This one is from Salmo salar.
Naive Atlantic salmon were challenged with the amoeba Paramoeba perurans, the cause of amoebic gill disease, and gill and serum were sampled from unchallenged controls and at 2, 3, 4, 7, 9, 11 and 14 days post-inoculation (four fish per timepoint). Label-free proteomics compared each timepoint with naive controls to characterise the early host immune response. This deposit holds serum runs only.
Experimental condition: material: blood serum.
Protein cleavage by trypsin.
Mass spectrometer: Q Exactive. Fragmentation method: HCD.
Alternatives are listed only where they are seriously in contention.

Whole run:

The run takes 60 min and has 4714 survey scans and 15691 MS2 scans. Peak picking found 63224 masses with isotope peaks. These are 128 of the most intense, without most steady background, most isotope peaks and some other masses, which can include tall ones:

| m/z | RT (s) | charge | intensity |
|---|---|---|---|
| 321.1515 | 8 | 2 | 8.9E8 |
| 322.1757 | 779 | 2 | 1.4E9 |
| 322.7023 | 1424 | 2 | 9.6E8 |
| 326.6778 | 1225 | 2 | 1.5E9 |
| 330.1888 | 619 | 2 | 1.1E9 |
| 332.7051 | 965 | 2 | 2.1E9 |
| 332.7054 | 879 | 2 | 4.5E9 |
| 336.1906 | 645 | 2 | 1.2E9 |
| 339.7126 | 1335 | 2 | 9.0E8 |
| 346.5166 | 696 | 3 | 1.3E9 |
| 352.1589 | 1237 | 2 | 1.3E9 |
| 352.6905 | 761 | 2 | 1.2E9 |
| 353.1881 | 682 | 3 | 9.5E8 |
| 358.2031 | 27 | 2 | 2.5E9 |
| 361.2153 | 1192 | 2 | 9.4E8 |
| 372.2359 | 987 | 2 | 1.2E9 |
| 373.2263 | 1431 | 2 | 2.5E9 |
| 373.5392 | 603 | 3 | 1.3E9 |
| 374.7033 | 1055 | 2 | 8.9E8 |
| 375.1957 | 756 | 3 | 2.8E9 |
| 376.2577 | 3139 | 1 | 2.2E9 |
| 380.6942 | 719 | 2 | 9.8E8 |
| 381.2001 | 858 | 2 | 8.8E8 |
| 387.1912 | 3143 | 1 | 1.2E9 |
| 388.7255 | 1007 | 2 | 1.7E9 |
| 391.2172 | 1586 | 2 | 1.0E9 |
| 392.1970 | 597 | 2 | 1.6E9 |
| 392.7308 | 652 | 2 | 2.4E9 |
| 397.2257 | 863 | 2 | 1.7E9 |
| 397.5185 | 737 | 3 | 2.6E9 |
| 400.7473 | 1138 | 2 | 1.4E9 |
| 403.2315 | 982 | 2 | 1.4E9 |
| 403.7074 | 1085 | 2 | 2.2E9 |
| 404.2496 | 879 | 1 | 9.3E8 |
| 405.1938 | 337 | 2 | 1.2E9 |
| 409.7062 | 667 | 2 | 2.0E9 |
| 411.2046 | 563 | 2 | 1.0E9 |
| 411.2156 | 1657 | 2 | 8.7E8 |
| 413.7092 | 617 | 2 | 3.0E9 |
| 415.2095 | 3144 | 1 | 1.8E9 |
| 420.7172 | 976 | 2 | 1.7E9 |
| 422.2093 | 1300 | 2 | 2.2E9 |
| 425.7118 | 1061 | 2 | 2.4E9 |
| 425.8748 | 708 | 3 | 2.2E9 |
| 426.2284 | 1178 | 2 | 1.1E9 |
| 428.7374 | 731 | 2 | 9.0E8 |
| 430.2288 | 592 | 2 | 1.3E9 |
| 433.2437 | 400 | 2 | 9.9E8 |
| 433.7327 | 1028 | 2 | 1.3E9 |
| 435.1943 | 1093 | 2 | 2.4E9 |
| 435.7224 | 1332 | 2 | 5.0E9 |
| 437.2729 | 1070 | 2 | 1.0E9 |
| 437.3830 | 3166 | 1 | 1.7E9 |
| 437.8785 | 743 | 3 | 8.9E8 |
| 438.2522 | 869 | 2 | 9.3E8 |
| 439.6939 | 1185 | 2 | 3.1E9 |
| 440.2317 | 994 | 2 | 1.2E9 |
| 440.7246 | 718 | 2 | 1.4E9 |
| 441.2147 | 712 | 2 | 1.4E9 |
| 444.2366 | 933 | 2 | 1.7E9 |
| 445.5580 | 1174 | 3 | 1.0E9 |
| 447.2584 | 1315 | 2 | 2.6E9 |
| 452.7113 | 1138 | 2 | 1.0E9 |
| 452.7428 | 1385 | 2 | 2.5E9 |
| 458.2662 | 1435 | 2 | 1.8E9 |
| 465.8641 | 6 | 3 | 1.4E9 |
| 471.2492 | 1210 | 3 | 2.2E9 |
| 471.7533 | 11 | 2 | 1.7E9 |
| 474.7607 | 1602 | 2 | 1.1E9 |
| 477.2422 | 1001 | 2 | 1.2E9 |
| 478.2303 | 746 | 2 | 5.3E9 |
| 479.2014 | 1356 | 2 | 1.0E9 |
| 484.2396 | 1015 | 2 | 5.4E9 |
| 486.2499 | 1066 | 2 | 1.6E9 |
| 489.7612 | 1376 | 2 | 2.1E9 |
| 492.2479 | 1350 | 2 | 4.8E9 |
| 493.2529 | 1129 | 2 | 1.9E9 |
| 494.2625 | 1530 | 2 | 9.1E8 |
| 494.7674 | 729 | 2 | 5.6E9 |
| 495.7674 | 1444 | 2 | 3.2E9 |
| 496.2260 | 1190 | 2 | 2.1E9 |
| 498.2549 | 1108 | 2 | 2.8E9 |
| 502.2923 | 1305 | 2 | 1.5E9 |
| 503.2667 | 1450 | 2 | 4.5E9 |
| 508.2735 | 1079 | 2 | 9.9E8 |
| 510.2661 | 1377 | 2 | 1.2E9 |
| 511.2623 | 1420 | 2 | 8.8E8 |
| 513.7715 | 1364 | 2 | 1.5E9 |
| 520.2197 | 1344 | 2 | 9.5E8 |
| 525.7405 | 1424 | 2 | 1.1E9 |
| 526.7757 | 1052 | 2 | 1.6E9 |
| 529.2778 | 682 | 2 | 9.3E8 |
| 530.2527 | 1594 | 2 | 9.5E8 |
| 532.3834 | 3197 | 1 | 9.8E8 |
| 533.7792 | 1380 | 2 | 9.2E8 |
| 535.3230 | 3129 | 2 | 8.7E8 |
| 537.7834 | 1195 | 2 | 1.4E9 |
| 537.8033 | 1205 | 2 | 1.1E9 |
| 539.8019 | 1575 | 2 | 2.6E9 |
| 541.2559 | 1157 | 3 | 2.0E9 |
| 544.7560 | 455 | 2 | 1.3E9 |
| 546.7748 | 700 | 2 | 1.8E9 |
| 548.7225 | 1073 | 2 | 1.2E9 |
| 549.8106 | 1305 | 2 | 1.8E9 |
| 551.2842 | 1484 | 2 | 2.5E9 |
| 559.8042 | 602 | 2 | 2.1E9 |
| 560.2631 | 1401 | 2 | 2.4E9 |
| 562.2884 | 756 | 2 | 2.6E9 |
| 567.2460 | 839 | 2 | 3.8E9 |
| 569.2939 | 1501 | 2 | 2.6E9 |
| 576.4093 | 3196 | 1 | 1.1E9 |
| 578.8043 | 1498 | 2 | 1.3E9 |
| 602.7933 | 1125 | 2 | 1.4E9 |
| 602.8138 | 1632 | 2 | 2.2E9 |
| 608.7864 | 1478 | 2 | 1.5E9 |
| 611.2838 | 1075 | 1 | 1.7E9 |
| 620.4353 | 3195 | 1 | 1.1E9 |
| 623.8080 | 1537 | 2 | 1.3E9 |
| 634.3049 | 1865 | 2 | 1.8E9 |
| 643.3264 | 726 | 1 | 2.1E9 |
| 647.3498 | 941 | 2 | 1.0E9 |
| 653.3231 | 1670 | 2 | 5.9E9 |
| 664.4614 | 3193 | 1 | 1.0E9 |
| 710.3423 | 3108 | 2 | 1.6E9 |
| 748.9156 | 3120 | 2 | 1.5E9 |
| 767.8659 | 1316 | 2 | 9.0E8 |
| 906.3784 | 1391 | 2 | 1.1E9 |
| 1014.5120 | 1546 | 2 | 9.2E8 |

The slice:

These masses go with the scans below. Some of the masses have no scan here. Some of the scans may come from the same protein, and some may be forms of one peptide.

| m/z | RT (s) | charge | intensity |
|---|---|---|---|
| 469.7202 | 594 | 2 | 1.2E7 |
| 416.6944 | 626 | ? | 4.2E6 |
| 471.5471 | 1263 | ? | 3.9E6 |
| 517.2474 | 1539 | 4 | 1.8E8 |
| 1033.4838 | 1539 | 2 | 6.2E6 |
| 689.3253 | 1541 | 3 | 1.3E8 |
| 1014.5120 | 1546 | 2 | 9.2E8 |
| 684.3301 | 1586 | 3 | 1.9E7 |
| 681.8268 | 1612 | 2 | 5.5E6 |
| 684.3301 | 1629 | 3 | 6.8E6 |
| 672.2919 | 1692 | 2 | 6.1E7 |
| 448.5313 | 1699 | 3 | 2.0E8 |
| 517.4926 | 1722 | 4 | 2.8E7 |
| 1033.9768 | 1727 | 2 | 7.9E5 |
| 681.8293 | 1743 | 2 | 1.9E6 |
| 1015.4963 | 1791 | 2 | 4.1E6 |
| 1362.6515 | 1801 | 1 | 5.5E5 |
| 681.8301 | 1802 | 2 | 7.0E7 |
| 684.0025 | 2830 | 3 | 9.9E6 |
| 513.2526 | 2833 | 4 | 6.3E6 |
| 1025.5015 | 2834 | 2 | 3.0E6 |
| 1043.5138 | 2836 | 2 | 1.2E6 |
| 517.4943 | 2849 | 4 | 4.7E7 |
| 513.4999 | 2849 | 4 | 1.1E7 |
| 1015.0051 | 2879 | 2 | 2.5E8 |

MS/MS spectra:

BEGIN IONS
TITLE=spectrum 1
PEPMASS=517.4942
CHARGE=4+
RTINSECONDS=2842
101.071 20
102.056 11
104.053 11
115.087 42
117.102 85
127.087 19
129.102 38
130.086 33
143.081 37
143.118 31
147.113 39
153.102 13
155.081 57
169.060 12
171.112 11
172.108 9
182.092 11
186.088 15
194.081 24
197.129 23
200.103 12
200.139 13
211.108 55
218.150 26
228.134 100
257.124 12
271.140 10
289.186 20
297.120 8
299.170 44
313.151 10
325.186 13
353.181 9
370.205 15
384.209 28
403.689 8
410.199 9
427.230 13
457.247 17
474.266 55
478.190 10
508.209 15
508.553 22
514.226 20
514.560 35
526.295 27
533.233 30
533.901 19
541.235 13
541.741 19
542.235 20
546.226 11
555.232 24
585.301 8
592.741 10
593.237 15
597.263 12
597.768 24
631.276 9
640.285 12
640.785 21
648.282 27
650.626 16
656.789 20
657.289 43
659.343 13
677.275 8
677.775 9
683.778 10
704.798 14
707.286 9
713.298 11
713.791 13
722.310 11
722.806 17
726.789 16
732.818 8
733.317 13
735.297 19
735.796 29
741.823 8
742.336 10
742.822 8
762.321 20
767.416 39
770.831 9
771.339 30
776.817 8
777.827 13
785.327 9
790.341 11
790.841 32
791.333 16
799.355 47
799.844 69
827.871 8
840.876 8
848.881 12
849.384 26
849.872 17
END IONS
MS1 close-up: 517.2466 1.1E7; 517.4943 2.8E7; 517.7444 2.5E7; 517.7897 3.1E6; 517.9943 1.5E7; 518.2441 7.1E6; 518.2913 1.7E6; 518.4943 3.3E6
Assigned peaks:
101.07 immonium Q
102.06 immonium E
104.05 immonium M
129.10 y_1-H2O
130.09 y_1-NH3
147.11 y_1
200.14 a_2
211.11 b_2-NH3
218.15 y_2
228.13 b_2
257.12 int(GQA)
271.14 int(QAA)
289.19 y_3
299.17 b_3
325.19 int(AVGP)
353.18 b_4-NH3
370.21 b_4
457.25 y_5-NH3
474.27 y_5
526.30 b_6
585.30 y_6-NH3
597.77 y_12-H2O^2
648.28 y_13-H2O^2
657.29 y_13^2
659.34 y_7
722.81 y_14^2
762.32 y_15-H2O^2
771.34 y_15^2
790.84 y_16-H2O^2
791.33 y_16-NH3^2
799.84 y_16^2
840.88 y_17-NH3^2
849.38 y_17^2
Top hit: VQAAVGPMTESLGEGQGQAAK, carrying a potassium ion in place of a proton (+37.956 Da) at an undetermined site
Match confidence: probable
Close rivals: none
Protein: Apolipoprotein A-II (LOC106605687, A0A1S3RYP1) (or a close relative)

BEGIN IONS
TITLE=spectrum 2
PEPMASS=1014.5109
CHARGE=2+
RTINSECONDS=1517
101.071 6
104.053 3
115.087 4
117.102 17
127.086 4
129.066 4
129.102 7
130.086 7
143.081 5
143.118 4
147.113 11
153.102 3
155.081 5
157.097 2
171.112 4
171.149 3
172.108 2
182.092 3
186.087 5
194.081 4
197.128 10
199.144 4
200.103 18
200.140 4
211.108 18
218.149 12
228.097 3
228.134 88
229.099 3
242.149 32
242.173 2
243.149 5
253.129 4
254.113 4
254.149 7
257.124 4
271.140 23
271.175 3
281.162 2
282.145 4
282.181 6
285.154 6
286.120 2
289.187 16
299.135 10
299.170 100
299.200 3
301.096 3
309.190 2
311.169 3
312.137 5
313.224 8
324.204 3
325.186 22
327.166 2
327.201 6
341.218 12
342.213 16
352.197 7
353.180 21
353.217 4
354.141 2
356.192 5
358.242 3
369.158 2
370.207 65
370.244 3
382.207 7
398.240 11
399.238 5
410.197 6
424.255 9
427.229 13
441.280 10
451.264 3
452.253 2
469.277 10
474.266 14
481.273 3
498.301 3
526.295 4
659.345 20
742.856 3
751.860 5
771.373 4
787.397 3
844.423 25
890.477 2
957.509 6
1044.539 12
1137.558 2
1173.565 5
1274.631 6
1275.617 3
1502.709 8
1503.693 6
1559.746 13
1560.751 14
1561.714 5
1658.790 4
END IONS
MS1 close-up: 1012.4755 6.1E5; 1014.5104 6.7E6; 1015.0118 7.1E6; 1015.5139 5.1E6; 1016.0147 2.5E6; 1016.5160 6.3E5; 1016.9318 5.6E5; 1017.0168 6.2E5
Assigned peaks:
101.07 immonium Q
104.05 immonium M
115.09 int(AA-CO)
127.09 int(GP-CO)
129.10 y_1-H2O
130.09 y_1-NH3
143.08 int(AA)
143.12 int(AV-CO)
147.11 y_1
155.08 int(GP)
157.10 int(VG)
171.11 int(AV)
172.11 int(QA-CO)
186.09 int(GQ)
200.10 int(QA)
200.14 a_2
211.11 b_2-NH3
218.15 y_2
228.13 b_2
229.10 int(PM)
242.15 int(AAV)
254.15 int(VGP)
257.12 int(GQA)
271.14 int(QAA)
271.18 a_3
281.16 b_3-H2O
282.15 b_3-NH3
286.12 int(GPM)
289.19 y_3
299.17 b_3
325.19 int(AVGP)
342.21 a_4
352.20 b_4-H2O
353.18 b_4-NH3
356.19 int(LGQG)
370.21 b_4
441.28 a_5
451.26 b_5-H2O
452.25 b_5-NH3
469.28 b_5
474.27 y_5
498.30 a_6
526.30 b_6
659.35 y_7
742.86 y_15-H2O^2
751.86 y_15^2
771.37 y_16-H2O^2
787.40 y_8
844.42 y_9
957.51 y_10
1044.54 y_11
1274.63 y_13
1502.71 y_15
1559.75 y_16
1560.75 y_16 13C
Top hit: VQAAVGPMTESLGQGQGQAAK
Match confidence: secure
Close rivals: none
Protein: Apolipoprotein A-II (LOC106605687, A0A1S3RYP1)

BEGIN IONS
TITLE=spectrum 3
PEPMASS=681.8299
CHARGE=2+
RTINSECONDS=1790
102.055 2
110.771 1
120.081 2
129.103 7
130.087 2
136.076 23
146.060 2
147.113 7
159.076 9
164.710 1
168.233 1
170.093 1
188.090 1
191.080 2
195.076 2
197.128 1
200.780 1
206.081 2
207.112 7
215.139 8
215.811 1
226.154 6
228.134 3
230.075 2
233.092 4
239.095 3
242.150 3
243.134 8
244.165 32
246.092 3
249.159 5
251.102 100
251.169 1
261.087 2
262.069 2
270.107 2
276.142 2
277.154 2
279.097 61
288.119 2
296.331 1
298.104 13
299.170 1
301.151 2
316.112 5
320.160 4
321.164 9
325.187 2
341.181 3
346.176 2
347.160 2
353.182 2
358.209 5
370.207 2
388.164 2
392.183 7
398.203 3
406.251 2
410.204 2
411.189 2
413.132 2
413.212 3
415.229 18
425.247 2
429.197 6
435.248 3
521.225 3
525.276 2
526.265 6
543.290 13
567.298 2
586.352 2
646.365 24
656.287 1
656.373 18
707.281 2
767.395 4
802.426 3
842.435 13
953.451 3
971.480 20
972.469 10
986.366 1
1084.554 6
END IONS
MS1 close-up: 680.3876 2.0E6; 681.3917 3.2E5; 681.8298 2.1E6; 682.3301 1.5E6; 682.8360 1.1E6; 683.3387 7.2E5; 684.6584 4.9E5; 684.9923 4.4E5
Assigned peaks:
102.06 immonium E
129.10 y_1-H2O
130.09 y_1-NH3
136.08 immonium Y
147.11 y_1
215.14 int(IE-CO)
226.15 y_2-H2O
242.15 int(LQ)
243.13 int(IE)
244.17 y_2
249.16 int(YI-CO)
251.10 a_2
261.09 b_2-H2O
277.15 int(YI)
279.10 b_2
288.12 int(EE[+57.0215]-CO)
298.10 int(EE[+57.0215]-H2O)
299.17 int(LQG)
316.11 int(EE[+57.0215])
341.18 y_3-NH3
358.21 y_3
392.18 b_3
398.20 y_4-NH3
411.19 int(IEE[+57.0215]-H2O)
413.21 y_7-NH3^2
415.23 y_4
429.20 int(IEE[+57.0215])
521.23 b_4
526.27 y_5-NH3
543.29 y_5
656.37 y_6
707.28 b_5
842.44 y_7
971.48 y_8
1084.55 y_9
Top hit: DYIEE[+57.0215]LQGNPK
Match confidence: probable
Close rivals: none
Protein: Apolipoprotein A-II (LOC106605687, A0A1S3RYP1)

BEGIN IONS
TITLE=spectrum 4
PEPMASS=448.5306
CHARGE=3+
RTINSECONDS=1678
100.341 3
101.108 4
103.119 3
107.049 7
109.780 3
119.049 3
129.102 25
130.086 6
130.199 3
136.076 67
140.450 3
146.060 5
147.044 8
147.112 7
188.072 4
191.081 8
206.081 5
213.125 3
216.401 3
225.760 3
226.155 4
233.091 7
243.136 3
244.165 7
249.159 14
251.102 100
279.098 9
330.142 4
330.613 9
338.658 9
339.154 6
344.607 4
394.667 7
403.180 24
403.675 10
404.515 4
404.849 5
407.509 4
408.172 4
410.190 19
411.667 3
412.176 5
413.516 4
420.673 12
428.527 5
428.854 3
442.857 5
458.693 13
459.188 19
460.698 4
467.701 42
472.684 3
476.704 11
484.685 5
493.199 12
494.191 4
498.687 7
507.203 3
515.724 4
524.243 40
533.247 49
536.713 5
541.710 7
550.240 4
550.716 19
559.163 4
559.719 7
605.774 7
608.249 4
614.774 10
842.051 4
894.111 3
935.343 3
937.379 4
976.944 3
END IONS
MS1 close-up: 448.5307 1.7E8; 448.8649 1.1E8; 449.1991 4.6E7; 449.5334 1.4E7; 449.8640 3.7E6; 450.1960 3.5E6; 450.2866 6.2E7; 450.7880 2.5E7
Compared with scan 3, the neutral mass is about 19.08 Da lighter. The peaks in common include that scan's b_2, y_1 and y_2.
Assigned peaks:
101.11 immonium K
129.10 y_1-H2O
130.09 y_1-NH3
136.08 immonium Y
147.11 y_1
226.16 y_2-H2O
244.17 y_2
251.10 a_2
279.10 b_2
410.19 y_10^3
442.86 p-NH3^3
467.70 y_8-H2O^2
476.70 y_8^2
524.24 y_9-H2O^2
533.25 y_9^2
605.77 y_10-H2O^2
614.77 y_10^2
Top hit: DYIEELQGNPK + a calcium ion in place of two protons (+37.947 Da) (site open)
Match confidence: probable
Close rivals: none
Protein: Apolipoprotein A-II (LOC106605687, A0A1S3RYP1)

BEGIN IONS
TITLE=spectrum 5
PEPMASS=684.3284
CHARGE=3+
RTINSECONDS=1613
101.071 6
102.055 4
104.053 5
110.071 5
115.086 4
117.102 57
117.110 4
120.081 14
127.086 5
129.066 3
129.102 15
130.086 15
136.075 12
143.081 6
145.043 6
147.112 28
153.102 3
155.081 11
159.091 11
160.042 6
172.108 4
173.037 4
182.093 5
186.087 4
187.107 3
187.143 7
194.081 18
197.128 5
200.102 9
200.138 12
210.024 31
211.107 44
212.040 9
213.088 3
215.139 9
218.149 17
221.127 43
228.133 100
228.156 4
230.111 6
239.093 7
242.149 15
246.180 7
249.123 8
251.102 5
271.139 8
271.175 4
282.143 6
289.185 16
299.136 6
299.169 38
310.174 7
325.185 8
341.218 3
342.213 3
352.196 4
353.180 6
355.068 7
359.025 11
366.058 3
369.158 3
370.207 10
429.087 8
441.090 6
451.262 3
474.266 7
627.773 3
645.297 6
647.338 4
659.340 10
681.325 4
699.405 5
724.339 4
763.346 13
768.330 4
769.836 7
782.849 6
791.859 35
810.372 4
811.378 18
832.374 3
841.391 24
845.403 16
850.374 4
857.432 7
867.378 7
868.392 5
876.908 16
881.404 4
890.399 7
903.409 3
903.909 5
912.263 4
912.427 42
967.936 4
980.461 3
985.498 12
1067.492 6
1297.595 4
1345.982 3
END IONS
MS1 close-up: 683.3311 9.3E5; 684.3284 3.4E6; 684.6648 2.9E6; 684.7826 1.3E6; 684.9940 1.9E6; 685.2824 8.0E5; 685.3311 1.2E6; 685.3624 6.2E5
Against scan 1, the neutral mass is about 15.98 Da lighter. Recurring here: scan 1's b_2, b_3, b_4, y_1, y_2, y_3, y_5 and y_7. Moved by the same mass, divided by the ion's charge: that scan's y_15^2 to 763.35, y_16^2 to 791.86, y_17^2 to 841.39.
Assigned peaks:
101.07 immonium Q
102.06 immonium E
104.05 immonium M
115.09 int(AA-CO)
127.09 int(GP-CO)
129.10 y_1-H2O
130.09 y_1-NH3
143.08 int(AA)
147.11 y_1
155.08 int(GP)
172.11 int(QA-CO)
186.09 int(GQ)
200.10 int(QA)
200.14 a_2
211.11 b_2-NH3
218.15 y_2
228.13 b_2
242.15 int(AAV)
271.14 int(QAA)
271.18 a_3
282.14 b_3-NH3
289.19 y_3
299.17 b_3
325.19 int(AVGP)
342.21 a_4
352.20 b_4-H2O
353.18 b_4-NH3
370.21 b_4
451.26 b_5-H2O
474.27 y_5
659.34 y_7
763.35 y_15^2
782.85 y_16-H2O^2
791.86 y_16^2
810.37 y_8
841.39 y_17^2
850.37 y_9-NH3
867.38 y_9
868.39 y_18-NH3^2
876.91 y_18^2
903.91 y_19-NH3^2
912.43 y_19^2
967.94 y_20-NH3^2
980.46 y_10
1067.49 y_11
1297.60 y_13
Top hit: VQAAVGPMTESLGEGQGQAAK and a sodium ion in place of a proton (+21.982 Da), position not fixed by the fragments
Match confidence: probable
Close rivals: none
Protein: Apolipoprotein A-II (LOC106605687, A0A1S3RYP1) (or a close relative)

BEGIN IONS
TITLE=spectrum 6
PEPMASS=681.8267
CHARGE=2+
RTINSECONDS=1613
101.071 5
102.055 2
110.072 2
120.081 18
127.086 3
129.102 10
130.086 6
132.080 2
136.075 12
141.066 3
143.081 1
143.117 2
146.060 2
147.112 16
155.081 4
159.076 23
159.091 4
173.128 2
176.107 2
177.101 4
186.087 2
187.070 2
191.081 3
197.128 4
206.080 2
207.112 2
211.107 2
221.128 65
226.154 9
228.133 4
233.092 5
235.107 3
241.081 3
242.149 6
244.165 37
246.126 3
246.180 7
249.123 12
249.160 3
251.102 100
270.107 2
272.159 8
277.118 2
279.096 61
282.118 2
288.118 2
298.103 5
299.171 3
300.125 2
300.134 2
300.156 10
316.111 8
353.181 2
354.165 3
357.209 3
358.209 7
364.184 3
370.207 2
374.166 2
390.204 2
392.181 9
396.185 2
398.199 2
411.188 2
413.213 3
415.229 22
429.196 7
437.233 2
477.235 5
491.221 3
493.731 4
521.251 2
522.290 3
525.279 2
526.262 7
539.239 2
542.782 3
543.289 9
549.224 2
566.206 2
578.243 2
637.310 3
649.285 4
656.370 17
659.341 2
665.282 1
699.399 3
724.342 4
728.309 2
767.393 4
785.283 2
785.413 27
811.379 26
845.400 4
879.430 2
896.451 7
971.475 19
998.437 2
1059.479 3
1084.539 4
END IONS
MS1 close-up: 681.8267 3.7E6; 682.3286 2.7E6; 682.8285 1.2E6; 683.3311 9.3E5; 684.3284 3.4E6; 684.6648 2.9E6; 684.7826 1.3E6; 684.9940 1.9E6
Same precursor as scan 3, but 3 min earlier. A modification may sit on another residue here, which would move the fragments between the two sites. The peaks in common include scan 3's b_3, y_1, y_2, y_3, y_4, y_5, y_6 and y_8.
Assigned peaks:
101.07 immonium Q
102.06 immonium E
129.10 y_1-H2O
130.09 y_1-NH3
136.08 immonium Y
147.11 y_1
186.09 int(QG)
226.15 y_2-H2O
242.15 int(LQ)
244.17 y_2
251.10 a_2
272.16 int(IE[+57.0215]-CO)
279.10 b_2
288.12 int(E[+57.0215]E-CO)
298.10 int(E[+57.0215]E-H2O)
299.17 int(LQG)
300.16 int(IE[+57.0215])
316.11 int(E[+57.0215]E)
358.21 y_3
364.18 a_3
374.17 b_3-H2O
392.18 b_3
398.20 y_4-NH3
411.19 int(IE[+57.0215]E-H2O)
413.21 int(LQGN)
415.23 y_4
429.20 int(IE[+57.0215]E)
477.24 y_8-H2O^2
526.26 y_5-NH3
542.78 y_9^2
543.29 y_5
578.24 b_4
656.37 y_6
785.41 y_7
971.48 y_8
Top hit: DYIE[+57.0215]ELQGNPK
Match confidence: probable
Close rivals: none
Protein: Apolipoprotein A-II (LOC106605687, A0A1S3RYP1)

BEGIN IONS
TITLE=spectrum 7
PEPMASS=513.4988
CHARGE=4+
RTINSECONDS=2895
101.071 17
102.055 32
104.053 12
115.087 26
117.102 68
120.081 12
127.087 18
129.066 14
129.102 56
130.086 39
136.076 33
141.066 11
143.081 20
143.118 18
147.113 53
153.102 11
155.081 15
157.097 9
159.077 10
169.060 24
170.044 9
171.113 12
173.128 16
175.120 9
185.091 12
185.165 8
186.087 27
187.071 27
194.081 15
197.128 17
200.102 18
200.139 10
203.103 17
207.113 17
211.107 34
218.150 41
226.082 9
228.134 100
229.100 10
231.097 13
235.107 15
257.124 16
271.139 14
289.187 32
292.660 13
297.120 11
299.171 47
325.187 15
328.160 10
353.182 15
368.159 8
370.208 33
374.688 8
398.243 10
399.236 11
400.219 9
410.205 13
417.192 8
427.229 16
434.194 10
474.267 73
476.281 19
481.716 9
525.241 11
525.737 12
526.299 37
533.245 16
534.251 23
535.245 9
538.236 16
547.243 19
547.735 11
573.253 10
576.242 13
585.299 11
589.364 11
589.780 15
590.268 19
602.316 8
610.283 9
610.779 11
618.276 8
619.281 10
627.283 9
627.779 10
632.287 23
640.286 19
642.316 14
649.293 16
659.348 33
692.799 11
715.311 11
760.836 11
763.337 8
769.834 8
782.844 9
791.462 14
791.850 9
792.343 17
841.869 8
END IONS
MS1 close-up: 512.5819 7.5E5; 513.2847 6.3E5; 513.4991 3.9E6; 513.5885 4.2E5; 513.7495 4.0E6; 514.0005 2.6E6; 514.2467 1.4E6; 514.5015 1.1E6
Same neutral mass as scan 5, at another charge, but 21 min later. Shared peaks include scan 5's b_2, b_3, b_4, y_1, y_2, y_3, y_5 and y_7.
Assigned peaks:
101.07 immonium Q
102.06 immonium E
104.05 immonium M
115.09 int(AA-CO)
127.09 int(GP-CO)
129.10 y_1-H2O
130.09 y_1-NH3
143.08 int(AA)
143.12 int(AV-CO)
147.11 y_1
155.08 int(GP)
157.10 int(VG)
171.11 int(AV)
186.09 int(GQ)
200.10 int(QA)
200.14 a_2
203.10 int(TE-CO)
211.11 b_2-NH3
218.15 y_2
228.13 b_2
229.10 int(PM)
231.10 int(TE)
257.12 int(GQA)
271.14 int(QAA)
289.19 y_3
299.17 b_3
325.19 int(AVGP)
328.16 int(GQAA)
353.18 b_4-NH3
370.21 b_4
399.24 y_4-H2O
400.22 y_4-NH3
474.27 y_5
526.30 b_6
585.30 y_6-NH3
589.78 y_12-H2O^2
590.27 y_12-NH3^2
642.32 y_7-NH3
659.35 y_7
Top hit: VQAAVGPMTESLGEGQGQAAK plus a sodium ion in place of a proton (+21.982 Da), site not determined
Match confidence: probable
Close rivals: none
Protein: Apolipoprotein A-II (LOC106605687, A0A1S3RYP1) (or a close relative)

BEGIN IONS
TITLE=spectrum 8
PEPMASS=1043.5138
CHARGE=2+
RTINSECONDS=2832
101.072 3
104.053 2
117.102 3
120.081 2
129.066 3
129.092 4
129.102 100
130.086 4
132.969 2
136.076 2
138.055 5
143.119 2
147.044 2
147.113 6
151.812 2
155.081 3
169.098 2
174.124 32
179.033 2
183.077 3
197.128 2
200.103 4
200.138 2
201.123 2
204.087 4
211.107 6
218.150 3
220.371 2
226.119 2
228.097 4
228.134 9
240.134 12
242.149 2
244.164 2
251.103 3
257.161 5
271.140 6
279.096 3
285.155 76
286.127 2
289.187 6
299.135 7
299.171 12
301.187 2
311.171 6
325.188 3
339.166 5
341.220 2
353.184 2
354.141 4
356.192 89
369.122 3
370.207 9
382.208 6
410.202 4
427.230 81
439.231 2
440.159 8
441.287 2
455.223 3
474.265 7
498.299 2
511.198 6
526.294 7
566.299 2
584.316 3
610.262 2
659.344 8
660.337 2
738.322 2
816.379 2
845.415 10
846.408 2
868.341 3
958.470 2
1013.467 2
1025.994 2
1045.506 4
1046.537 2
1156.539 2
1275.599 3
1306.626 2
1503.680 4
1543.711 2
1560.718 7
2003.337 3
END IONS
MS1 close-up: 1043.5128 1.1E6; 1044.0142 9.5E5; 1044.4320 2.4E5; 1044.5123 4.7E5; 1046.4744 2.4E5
Relative to scan 1, the neutral mass is about 19.07 Da heavier. Recurring here: scan 1's y_1, y_2, y_3, y_5 and y_7.
Assigned peaks:
101.07 immonium Q
104.05 immonium M
129.10 a_1
130.09 y_1-NH3
147.11 y_1
155.08 int(GP)
200.10 int(QA)
200.14 y_2-H2O
201.12 y_2-NH3
218.15 y_2
228.13 int(AVG)
242.15 int(AAV)
257.16 a_2
271.14 int(QAA)
285.16 b_2
289.19 y_3
299.17 int(AAVG)
325.19 int(AVGP)
339.17 b_3-NH3
356.19 b_3
370.21 int(QAAV)
410.20 b_4-NH3
427.23 b_4
474.27 y_5
498.30 a_5
526.29 b_5
566.30 b_6-NH3
659.34 y_7
845.42 y_9
1275.60 y_13
1543.71 y_16-NH3
1560.72 y_16
Top hit: [+57.0215]-VQAAVGPMTESLGEGQGQAAK
Match confidence: favoured
Close rivals: none
Protein: Apolipoprotein A-II (LOC106605687, A0A1S3RYP1) (or a close relative), if the peptide is right

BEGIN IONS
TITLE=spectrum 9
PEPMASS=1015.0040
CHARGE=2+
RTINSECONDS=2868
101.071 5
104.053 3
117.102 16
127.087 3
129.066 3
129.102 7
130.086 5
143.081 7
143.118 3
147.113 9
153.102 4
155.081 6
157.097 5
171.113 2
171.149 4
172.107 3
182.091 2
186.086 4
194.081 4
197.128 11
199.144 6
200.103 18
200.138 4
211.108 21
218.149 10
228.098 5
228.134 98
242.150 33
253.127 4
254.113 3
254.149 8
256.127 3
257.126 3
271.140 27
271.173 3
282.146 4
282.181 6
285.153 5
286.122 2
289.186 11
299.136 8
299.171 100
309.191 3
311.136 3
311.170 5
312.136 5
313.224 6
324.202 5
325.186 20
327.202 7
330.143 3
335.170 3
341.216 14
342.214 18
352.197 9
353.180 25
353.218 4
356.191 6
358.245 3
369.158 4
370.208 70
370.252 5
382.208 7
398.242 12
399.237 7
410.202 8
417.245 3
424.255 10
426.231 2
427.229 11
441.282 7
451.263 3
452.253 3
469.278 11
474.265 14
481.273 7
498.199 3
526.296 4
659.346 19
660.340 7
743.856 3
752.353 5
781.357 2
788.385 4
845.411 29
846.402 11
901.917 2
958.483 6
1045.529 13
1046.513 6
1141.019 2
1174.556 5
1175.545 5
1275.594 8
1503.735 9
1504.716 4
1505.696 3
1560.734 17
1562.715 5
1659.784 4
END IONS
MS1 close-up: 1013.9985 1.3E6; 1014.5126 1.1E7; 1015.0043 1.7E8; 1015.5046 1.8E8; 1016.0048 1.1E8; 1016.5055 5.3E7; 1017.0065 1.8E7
Compared with scan 5, the neutral mass is about 21.97 Da lighter. The peaks in common include scan 5's b_2, b_3, b_4, y_1, y_2, y_3, y_5 and y_7. Shifted by that mass, divided by the ion's charge: that scan's y_8 to 788.39, y_9 to 845.41, y_10 to 958.48, y_11 to 1045.53, y_15^2 to 752.35.
Assigned peaks:
101.07 immonium Q
104.05 immonium M
127.09 int(GP-CO)
129.10 y_1-H2O
130.09 y_1-NH3
143.08 int(AA)
143.12 int(AV-CO)
147.11 y_1
155.08 int(GP)
157.10 int(VG)
171.11 int(AV)
172.11 int(QA-CO)
186.09 int(GQ)
200.10 int(QA)
200.14 a_2
211.11 b_2-NH3
218.15 y_2
228.13 b_2
242.15 int(AAV)
254.15 int(VGP)
257.13 int(GQA)
271.14 int(QAA)
271.17 a_3
282.15 b_3-NH3
286.12 int(GPM)
289.19 y_3
299.17 b_3
325.19 int(AVGP)
342.21 a_4
352.20 b_4-H2O
353.18 b_4-NH3
370.21 b_4
399.24 y_4-H2O
417.25 y_4
441.28 a_5
451.26 b_5-H2O
452.25 b_5-NH3
469.28 b_5
474.27 y_5
526.30 b_6
659.35 y_7
743.86 y_15-NH3^2
752.35 y_15^2
788.39 y_8
845.41 y_9
958.48 y_10
1045.53 y_11
1174.56 y_12
1275.59 y_13
1560.73 y_16
1659.78 y_17
Top hit: VQAAVGPMTESLGEGQGQAAK
Match confidence: secure
Close rivals: none
Protein: Apolipoprotein A-II (LOC106605687, A0A1S3RYP1) (or a close relative)

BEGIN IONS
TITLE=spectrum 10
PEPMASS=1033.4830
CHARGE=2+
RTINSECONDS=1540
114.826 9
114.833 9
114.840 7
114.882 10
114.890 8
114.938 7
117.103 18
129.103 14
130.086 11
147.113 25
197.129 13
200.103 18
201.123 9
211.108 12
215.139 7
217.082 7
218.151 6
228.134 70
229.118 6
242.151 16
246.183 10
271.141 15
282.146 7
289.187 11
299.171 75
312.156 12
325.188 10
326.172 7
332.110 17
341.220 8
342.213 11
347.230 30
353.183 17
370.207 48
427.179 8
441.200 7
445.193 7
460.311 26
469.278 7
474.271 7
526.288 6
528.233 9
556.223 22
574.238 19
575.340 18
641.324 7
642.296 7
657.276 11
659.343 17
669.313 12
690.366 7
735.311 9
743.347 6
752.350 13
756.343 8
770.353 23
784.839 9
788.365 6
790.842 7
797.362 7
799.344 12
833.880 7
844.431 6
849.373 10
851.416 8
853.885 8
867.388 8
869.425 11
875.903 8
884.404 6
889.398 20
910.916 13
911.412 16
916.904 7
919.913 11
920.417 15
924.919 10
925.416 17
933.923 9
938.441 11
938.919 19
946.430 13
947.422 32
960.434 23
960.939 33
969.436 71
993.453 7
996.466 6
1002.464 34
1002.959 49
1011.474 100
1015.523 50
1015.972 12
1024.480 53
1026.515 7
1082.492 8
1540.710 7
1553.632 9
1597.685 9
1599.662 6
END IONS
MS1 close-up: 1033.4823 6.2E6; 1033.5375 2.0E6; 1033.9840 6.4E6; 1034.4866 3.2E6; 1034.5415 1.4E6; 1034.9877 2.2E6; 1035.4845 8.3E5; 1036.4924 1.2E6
Against scan 2, this peptide measures about 37.94 Da heavier. Recurring here: scan 2's b_5, b_6, y_1, y_2, y_3, y_5, y_7 and y_9. Shifted by that mass: that scan's y_16 to 1597.69.
Assigned peaks:
129.10 y_1-H2O
130.09 y_1-NH3
147.11 y_1
201.12 y_2-NH3
211.11 b_2-NH3
218.15 y_2
228.13 b_2
242.15 int(AAV)
271.14 int(QAA)
282.15 b_3-NH3
289.19 y_3
299.17 b_3
325.19 int(AVGP)
342.21 a_4
353.18 b_4-NH3
370.21 b_4
469.28 b_5
474.27 y_5
526.29 b_6
659.34 y_7
790.84 y_16-NH3^2
799.34 y_16^2
844.43 y_9
875.90 y_18-NH3^2
884.40 y_18^2
910.92 y_19-H2O^2
911.41 y_19-NH3^2
919.91 y_19^2
920.42 y_19^2 13C
1024.48 p-H2O^2
1026.52 y_11-H2O
1597.69 y_16
Top hit: VQAAVGPMTESLGQGQGQAAK + a calcium ion in place of two protons (+37.947 Da) (site open)
Match confidence: probable
Close rivals: none
Protein: Apolipoprotein A-II (LOC106605687, A0A1S3RYP1)

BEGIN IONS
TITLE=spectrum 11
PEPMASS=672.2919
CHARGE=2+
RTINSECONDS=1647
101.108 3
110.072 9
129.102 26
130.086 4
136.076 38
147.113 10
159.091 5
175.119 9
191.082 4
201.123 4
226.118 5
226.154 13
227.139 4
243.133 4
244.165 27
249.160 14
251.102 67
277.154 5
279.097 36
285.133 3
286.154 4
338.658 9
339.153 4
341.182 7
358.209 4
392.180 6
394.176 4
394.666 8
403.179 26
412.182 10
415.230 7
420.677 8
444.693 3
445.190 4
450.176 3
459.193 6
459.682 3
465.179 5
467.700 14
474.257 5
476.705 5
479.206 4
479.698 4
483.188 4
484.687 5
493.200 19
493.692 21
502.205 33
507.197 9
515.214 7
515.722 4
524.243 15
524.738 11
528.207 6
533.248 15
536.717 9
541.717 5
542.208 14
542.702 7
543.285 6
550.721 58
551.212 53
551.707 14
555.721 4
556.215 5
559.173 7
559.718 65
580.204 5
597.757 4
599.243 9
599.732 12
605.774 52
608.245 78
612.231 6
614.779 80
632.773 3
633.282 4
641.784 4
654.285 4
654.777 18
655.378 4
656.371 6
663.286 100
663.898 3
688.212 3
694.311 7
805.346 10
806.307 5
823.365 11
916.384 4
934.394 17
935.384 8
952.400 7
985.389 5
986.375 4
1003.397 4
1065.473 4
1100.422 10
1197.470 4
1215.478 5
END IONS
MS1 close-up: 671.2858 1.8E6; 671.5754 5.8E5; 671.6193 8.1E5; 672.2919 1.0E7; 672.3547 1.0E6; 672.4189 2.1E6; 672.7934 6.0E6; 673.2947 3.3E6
Same neutral mass as scan 4, at another charge. A modification may sit on another residue here, which would move the fragments between the two sites. Recurring here: that scan's b_2, y_1, y_2, y_8^2, y_9^2 and y_10^2.
Assigned peaks:
101.11 immonium K
129.10 y_1-H2O
130.09 y_1-NH3
136.08 immonium Y
147.11 y_1
226.15 y_2-H2O
227.14 y_2-NH3
243.13 int(IE)
244.17 y_2
249.16 int(YI-CO)
251.10 a_2
277.15 int(YI)
279.10 b_2
341.18 y_3-NH3
358.21 y_3
392.18 b_3
403.18 y_7-H2O^2
412.18 y_7^2
415.23 y_4
467.70 y_8-H2O^2
476.71 y_8^2
524.24 y_9-H2O^2
524.74 y_9-NH3^2
533.25 y_9^2
543.29 y_5
605.77 y_10-H2O^2
614.78 y_10^2
656.37 y_6
663.29 p-H2O^2
688.21 b_5
805.35 y_7-H2O
823.37 y_7
934.39 y_8-H2O
935.38 y_8-NH3
952.40 y_8
986.38 b_8
1100.42 b_9
1197.47 b_10
Top hit: DYIEELQGNPK with a calcium ion in place of two protons (+37.947 Da) (unlocalised)
Match confidence: probable
Close rivals: none
Protein: Apolipoprotein A-II (LOC106605687, A0A1S3RYP1)

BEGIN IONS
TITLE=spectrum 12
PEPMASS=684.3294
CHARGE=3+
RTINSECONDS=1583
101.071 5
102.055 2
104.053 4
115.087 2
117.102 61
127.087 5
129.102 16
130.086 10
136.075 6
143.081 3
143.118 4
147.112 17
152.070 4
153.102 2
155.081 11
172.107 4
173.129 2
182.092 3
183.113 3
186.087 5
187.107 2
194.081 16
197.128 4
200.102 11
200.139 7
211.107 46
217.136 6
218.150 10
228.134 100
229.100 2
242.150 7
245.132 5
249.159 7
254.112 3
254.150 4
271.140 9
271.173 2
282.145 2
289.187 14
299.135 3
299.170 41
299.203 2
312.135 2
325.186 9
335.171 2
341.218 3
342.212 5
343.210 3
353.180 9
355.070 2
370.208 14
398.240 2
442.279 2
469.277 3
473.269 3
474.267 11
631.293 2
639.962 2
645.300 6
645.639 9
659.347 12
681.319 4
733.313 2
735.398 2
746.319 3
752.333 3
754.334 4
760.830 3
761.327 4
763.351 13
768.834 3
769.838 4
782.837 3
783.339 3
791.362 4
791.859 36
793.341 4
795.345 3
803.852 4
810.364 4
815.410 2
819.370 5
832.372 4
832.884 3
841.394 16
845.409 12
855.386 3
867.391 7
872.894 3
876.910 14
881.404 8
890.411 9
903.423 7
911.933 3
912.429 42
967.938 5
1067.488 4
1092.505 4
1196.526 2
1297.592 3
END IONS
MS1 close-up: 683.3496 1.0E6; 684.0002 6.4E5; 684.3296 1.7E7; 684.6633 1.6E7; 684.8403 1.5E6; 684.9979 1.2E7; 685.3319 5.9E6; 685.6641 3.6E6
Assigned peaks: -
Top hit: no reliable match

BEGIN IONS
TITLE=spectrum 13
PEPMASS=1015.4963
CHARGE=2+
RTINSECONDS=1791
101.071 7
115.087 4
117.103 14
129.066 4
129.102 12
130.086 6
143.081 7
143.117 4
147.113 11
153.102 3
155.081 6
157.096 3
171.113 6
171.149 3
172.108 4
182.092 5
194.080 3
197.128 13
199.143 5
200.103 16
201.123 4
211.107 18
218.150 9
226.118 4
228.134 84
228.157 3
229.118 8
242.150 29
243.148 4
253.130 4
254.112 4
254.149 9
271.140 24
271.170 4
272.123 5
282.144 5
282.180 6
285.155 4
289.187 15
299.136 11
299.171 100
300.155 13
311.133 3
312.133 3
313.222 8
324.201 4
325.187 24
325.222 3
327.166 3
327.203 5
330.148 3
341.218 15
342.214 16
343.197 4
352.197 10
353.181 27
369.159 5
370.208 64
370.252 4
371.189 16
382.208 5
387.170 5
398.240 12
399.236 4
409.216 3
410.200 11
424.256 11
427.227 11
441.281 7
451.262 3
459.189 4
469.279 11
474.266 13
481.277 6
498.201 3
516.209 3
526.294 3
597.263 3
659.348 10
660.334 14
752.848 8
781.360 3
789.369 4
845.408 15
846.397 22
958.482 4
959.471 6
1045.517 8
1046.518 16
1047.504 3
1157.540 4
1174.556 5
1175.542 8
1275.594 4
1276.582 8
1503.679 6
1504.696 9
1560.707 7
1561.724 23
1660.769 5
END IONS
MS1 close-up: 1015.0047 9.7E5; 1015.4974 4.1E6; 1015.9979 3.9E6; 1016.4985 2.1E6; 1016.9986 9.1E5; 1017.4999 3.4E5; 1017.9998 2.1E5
Compared with scan 9, the neutral mass is about 0.98 Da heavier. Recurring here: scan 9's b_3, b_4, b_5, b_6, y_1, y_2, y_3 and y_5. Shifted by that mass: that scan's y_7 to 660.33, y_8 to 789.37, y_9 to 846.40, y_10 to 959.47, y_11 to 1046.52.
Assigned peaks:
101.07 immonium Q
115.09 int(AA-CO)
129.10 y_1-H2O
130.09 y_1-NH3
143.08 int(AA)
143.12 int(AV-CO)
147.11 y_1
155.08 int(GP)
157.10 int(VG)
171.11 int(AV)
172.11 int(QA-CO)
200.10 int(QA)
201.12 y_2-NH3
211.11 b_2-NH3
218.15 y_2
228.13 b_2
242.15 int(AAV)
254.15 int(VGP)
271.14 int(QAA)
282.14 b_3-NH3
289.19 y_3
299.17 b_3
300.16 int(LGE)
325.19 int(AVGP)
330.15 int(PMT)
342.21 a_4
352.20 b_4-H2O
353.18 b_4-NH3
370.21 b_4
387.17 int(GPMT)
399.24 y_4-H2O
441.28 a_5
451.26 b_5-H2O
459.19 int(PMTE)
469.28 b_5
474.27 y_5
526.29 b_6
660.33 y_7
752.85 y_15^2
781.36 y_16^2
789.37 y_8
846.40 y_9
959.47 y_10
1046.52 y_11
1157.54 y_12-H2O
1175.54 y_12
1276.58 y_13
1504.70 y_15
1561.72 y_16
1660.77 y_17
Top hit: VQAAVGPMTESLGEGQ[+0.9840]GQAAK
Match confidence: probable
Close rivals: none
Protein: Apolipoprotein A-II (LOC106605687, A0A1S3RYP1) (or a close relative)

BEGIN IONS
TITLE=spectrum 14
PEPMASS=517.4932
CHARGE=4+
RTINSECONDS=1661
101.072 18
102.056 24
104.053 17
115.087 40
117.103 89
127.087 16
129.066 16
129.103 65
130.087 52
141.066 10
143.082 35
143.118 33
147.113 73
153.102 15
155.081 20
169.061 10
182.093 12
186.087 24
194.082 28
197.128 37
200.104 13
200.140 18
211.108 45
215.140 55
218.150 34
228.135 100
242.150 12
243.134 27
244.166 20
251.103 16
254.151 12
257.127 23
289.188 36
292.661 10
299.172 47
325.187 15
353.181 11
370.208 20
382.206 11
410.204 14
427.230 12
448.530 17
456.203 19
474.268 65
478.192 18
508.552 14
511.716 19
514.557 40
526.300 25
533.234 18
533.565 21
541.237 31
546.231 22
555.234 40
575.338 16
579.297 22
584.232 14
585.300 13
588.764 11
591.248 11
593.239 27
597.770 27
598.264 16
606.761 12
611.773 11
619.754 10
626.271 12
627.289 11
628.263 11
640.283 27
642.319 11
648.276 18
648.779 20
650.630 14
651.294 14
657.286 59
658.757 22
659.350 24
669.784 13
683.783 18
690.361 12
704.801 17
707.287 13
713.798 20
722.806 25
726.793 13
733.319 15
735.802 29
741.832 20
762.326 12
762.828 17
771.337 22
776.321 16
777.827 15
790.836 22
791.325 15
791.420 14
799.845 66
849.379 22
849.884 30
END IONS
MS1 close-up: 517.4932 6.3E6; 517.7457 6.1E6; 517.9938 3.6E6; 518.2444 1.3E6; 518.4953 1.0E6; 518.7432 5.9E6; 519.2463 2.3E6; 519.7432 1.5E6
Against scan 9, this peptide measures about 37.95 Da heavier. Shared peaks include scan 9's b_3, b_4, b_6, y_1, y_2, y_3, y_5 and y_7. Moved by the same mass, divided by the ion's charge: scan 9's y_15^2 to 771.34.
Assigned peaks:
101.07 immonium Q
102.06 immonium E
104.05 immonium M
129.10 y_1-H2O
130.09 y_1-NH3
147.11 y_1
200.14 a_2
211.11 b_2-NH3
218.15 y_2
228.14 b_2
242.15 int(AAV)
254.15 int(VGP)
257.13 int(GQA)
289.19 y_3
299.17 b_3
325.19 int(AVGP)
353.18 b_4-NH3
370.21 b_4
474.27 y_5
526.30 b_6
585.30 y_6-NH3
606.76 y_12^2
642.32 y_7-NH3
648.28 y_13-H2O^2
648.78 y_13-NH3^2
657.29 y_13^2
659.35 y_7
713.80 y_14-H2O^2
722.81 y_14^2
762.33 y_15-H2O^2
762.83 y_15-H2O^2 13C
771.34 y_15^2
790.84 y_16-H2O^2
791.33 y_16-NH3^2
799.85 y_16^2
849.38 y_17^2
849.88 y_17^2 13C
Top hit: VQAAVGPMTESLGEGQGQAAK + a calcium ion in place of two protons (+37.947 Da) (site open)
Match confidence: probable
Close rivals: none
Protein: Apolipoprotein A-II (LOC106605687, A0A1S3RYP1) (or a close relative)

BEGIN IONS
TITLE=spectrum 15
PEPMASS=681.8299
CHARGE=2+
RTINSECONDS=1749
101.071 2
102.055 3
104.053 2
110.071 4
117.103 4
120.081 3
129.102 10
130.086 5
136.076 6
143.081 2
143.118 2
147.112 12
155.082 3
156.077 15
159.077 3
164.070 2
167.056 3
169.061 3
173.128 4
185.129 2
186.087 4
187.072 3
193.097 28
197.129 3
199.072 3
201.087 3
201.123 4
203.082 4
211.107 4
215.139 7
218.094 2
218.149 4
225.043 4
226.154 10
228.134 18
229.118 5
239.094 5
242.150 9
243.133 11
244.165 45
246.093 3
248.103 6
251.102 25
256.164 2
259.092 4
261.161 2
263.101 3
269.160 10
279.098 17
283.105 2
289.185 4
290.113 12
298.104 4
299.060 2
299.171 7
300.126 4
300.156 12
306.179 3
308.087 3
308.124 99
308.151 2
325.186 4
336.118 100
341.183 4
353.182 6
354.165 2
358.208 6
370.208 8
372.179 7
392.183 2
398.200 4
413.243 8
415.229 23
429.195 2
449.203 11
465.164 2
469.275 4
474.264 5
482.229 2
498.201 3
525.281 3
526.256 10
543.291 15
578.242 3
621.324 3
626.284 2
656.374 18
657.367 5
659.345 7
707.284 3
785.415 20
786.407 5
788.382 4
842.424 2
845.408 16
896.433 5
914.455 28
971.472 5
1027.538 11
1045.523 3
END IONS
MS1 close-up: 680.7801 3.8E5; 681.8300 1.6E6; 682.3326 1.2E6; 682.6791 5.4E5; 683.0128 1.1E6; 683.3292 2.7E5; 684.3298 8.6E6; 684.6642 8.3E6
Same precursor as scan 3. A modification may sit on another residue here, which would move the fragments between the two sites. Recurring here: that scan's b_5, y_1, y_2, y_3, y_4, y_5 and y_6.
Assigned peaks:
101.07 immonium Q
102.06 immonium E
129.10 y_1-H2O
130.09 y_1-NH3
136.08 immonium Y
147.11 y_1
186.09 int(QG)
215.14 int(IE-CO)
226.15 y_2-H2O
242.15 int(LQ)
243.13 int(IE)
244.17 y_2
259.09 int(EE)
299.17 int(LQG)
308.12 a_2
336.12 b_2
341.18 y_3-NH3
354.17 int(IEE-H2O)
358.21 y_3
372.18 int(IEE)
398.20 y_4-NH3
415.23 y_4
449.20 b_3
526.26 y_5-NH3
543.29 y_5
578.24 b_4
656.37 y_6
707.28 b_5
785.42 y_7
914.46 y_8
1027.54 y_9
Top hit: [+57.0215]-DYIEELQGNPK
Match confidence: favoured
Close rivals: none
Protein: Apolipoprotein A-II (LOC106605687, A0A1S3RYP1), if the peptide is right

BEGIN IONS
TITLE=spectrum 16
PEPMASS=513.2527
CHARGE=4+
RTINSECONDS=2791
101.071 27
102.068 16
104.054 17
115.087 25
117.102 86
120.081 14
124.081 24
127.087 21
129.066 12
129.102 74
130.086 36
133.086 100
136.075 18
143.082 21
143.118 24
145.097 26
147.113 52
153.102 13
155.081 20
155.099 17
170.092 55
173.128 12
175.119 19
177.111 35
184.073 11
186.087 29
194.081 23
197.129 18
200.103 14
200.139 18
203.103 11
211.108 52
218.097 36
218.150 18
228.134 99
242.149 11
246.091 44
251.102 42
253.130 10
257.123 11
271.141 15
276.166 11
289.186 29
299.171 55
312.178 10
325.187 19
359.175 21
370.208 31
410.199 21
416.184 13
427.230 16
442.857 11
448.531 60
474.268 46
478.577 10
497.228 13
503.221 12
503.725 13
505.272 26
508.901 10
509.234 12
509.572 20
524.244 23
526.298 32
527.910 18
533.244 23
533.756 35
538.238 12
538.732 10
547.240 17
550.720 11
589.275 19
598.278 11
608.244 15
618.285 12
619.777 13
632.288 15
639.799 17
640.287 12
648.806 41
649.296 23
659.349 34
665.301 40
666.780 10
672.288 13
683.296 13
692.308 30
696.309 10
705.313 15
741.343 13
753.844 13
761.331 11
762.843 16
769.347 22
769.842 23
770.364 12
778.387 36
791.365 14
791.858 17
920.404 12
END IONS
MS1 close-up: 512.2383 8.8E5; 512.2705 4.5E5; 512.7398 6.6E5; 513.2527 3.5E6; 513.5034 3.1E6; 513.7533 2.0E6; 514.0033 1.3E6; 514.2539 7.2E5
Compared with scan 2, the neutral mass is about 21.97 Da heavier. The peaks in common include scan 2's b_3, b_4, b_6, y_1, y_2, y_3, y_5 and y_7.
Assigned peaks:
101.07 immonium Q
104.05 immonium M
129.10 y_1-H2O
130.09 y_1-NH3
145.10 y_3^2
147.11 y_1
200.14 a_2
211.11 b_2-NH3
218.15 y_2
228.13 b_2
242.15 int(AAV)
257.12 int(GQA)
271.14 int(QAA)
289.19 y_3
299.17 b_3
325.19 int(AVGP)
370.21 b_4
474.27 y_5
526.30 b_6
589.28 y_12-H2O^2
598.28 y_12^2
639.80 y_13-H2O^2
648.81 y_13^2
659.35 y_7
753.84 y_15-H2O^2
791.37 y_16^2
Top hit: VQAAVGPMTESLGQGQGQAAK with a sodium ion in place of a proton (+21.982 Da) (unlocalised)
Match confidence: probable
Close rivals: none
Protein: Apolipoprotein A-II (LOC106605687, A0A1S3RYP1)

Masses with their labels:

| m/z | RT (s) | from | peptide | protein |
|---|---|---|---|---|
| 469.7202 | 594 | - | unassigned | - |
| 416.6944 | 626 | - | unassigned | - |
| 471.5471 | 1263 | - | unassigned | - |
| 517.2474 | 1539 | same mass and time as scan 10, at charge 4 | VQAAVGPMTESLGQGQGQAAK with a calcium ion in place of two protons (+37.947 Da) (unlocalised) | Apolipoprotein A-II (A0A1S3RYP1) |
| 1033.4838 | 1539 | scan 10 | VQAAVGPMTESLGQGQGQAAK plus a calcium ion in place of two protons (+37.947 Da), site not determined | Apolipoprotein A-II (A0A1S3RYP1) |
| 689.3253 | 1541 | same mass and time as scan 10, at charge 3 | VQAAVGPMTESLGQGQGQAAK plus a calcium ion in place of two protons (+37.947 Da), site not determined | Apolipoprotein A-II (A0A1S3RYP1) |
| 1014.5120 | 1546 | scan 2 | VQAAVGPMTESLGQGQGQAAK | Apolipoprotein A-II (A0A1S3RYP1) |
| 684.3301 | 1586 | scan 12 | unassigned | - |
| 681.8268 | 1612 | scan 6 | DYIE[+57.0215]ELQGNPK | Apolipoprotein A-II (A0A1S3RYP1) |
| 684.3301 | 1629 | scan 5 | VQAAVGPMTESLGEGQGQAAK with a sodium ion in place of a proton (+21.982 Da) (unlocalised) | Apolipoprotein A-II (A0A1S3RYP1) (or a close relative) |
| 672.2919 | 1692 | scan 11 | DYIEELQGNPK with a calcium ion in place of two protons (+37.947 Da) (unlocalised) | Apolipoprotein A-II (A0A1S3RYP1) |
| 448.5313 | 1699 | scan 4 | DYIEELQGNPK, carrying a calcium ion in place of two protons (+37.947 Da) at an undetermined site | Apolipoprotein A-II (A0A1S3RYP1) |
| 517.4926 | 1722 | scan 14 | VQAAVGPMTESLGEGQGQAAK with a calcium ion in place of two protons (+37.947 Da); the site is not settled | Apolipoprotein A-II (A0A1S3RYP1) (or a close relative) |
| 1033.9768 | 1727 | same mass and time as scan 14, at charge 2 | VQAAVGPMTESLGEGQGQAAK with a calcium ion in place of two protons (+37.947 Da); the site is not settled | Apolipoprotein A-II (A0A1S3RYP1) (or a close relative) |
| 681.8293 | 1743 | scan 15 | [+57.0215]-DYIEELQGNPK (uncertain) | Apolipoprotein A-II (A0A1S3RYP1), if the peptide is right |
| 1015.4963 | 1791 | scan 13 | VQAAVGPMTESLGEGQ[+0.9840]GQAAK | Apolipoprotein A-II (A0A1S3RYP1) (or a close relative) |
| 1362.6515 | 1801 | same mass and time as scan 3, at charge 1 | DYIEE[+57.0215]LQGNPK | Apolipoprotein A-II (A0A1S3RYP1) |
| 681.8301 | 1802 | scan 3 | DYIEE[+57.0215]LQGNPK | Apolipoprotein A-II (A0A1S3RYP1) |
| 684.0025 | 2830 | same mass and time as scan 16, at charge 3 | VQAAVGPMTESLGQGQGQAAK with a sodium ion in place of a proton (+21.982 Da) (unlocalised) | Apolipoprotein A-II (A0A1S3RYP1) |
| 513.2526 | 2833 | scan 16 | VQAAVGPMTESLGQGQGQAAK plus a sodium ion in place of a proton (+21.982 Da), site not determined | Apolipoprotein A-II (A0A1S3RYP1) |
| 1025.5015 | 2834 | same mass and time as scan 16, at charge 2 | VQAAVGPMTESLGQGQGQAAK with a sodium ion in place of a proton (+21.982 Da); the site is not settled | Apolipoprotein A-II (A0A1S3RYP1) |
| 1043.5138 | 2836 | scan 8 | [+57.0215]-VQAAVGPMTESLGEGQGQAAK (uncertain) | Apolipoprotein A-II (A0A1S3RYP1) (or a close relative), if the peptide is right |
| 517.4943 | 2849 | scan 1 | VQAAVGPMTESLGEGQGQAAK and a potassium ion in place of a proton (+37.956 Da), position not fixed by the fragments | Apolipoprotein A-II (A0A1S3RYP1) (or a close relative) |
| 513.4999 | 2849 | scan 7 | VQAAVGPMTESLGEGQGQAAK + a sodium ion in place of a proton (+21.982 Da) (site open) | Apolipoprotein A-II (A0A1S3RYP1) (or a close relative) |
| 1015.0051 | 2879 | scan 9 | VQAAVGPMTESLGEGQGQAAK | Apolipoprotein A-II (A0A1S3RYP1) (or a close relative) |

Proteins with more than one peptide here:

- Scans 1, 2, 3, 4, 5, 6, 7, 9, 10, 11, 13, 14 and 16: 3 peptides of Apolipoprotein A-II (LOC106605687, A0A1S3RYP1). These scans cover residues 93-124 of its 185 residues. 1 of the peptides could also come from a close relative. Scans 8 and 15 may belong here too.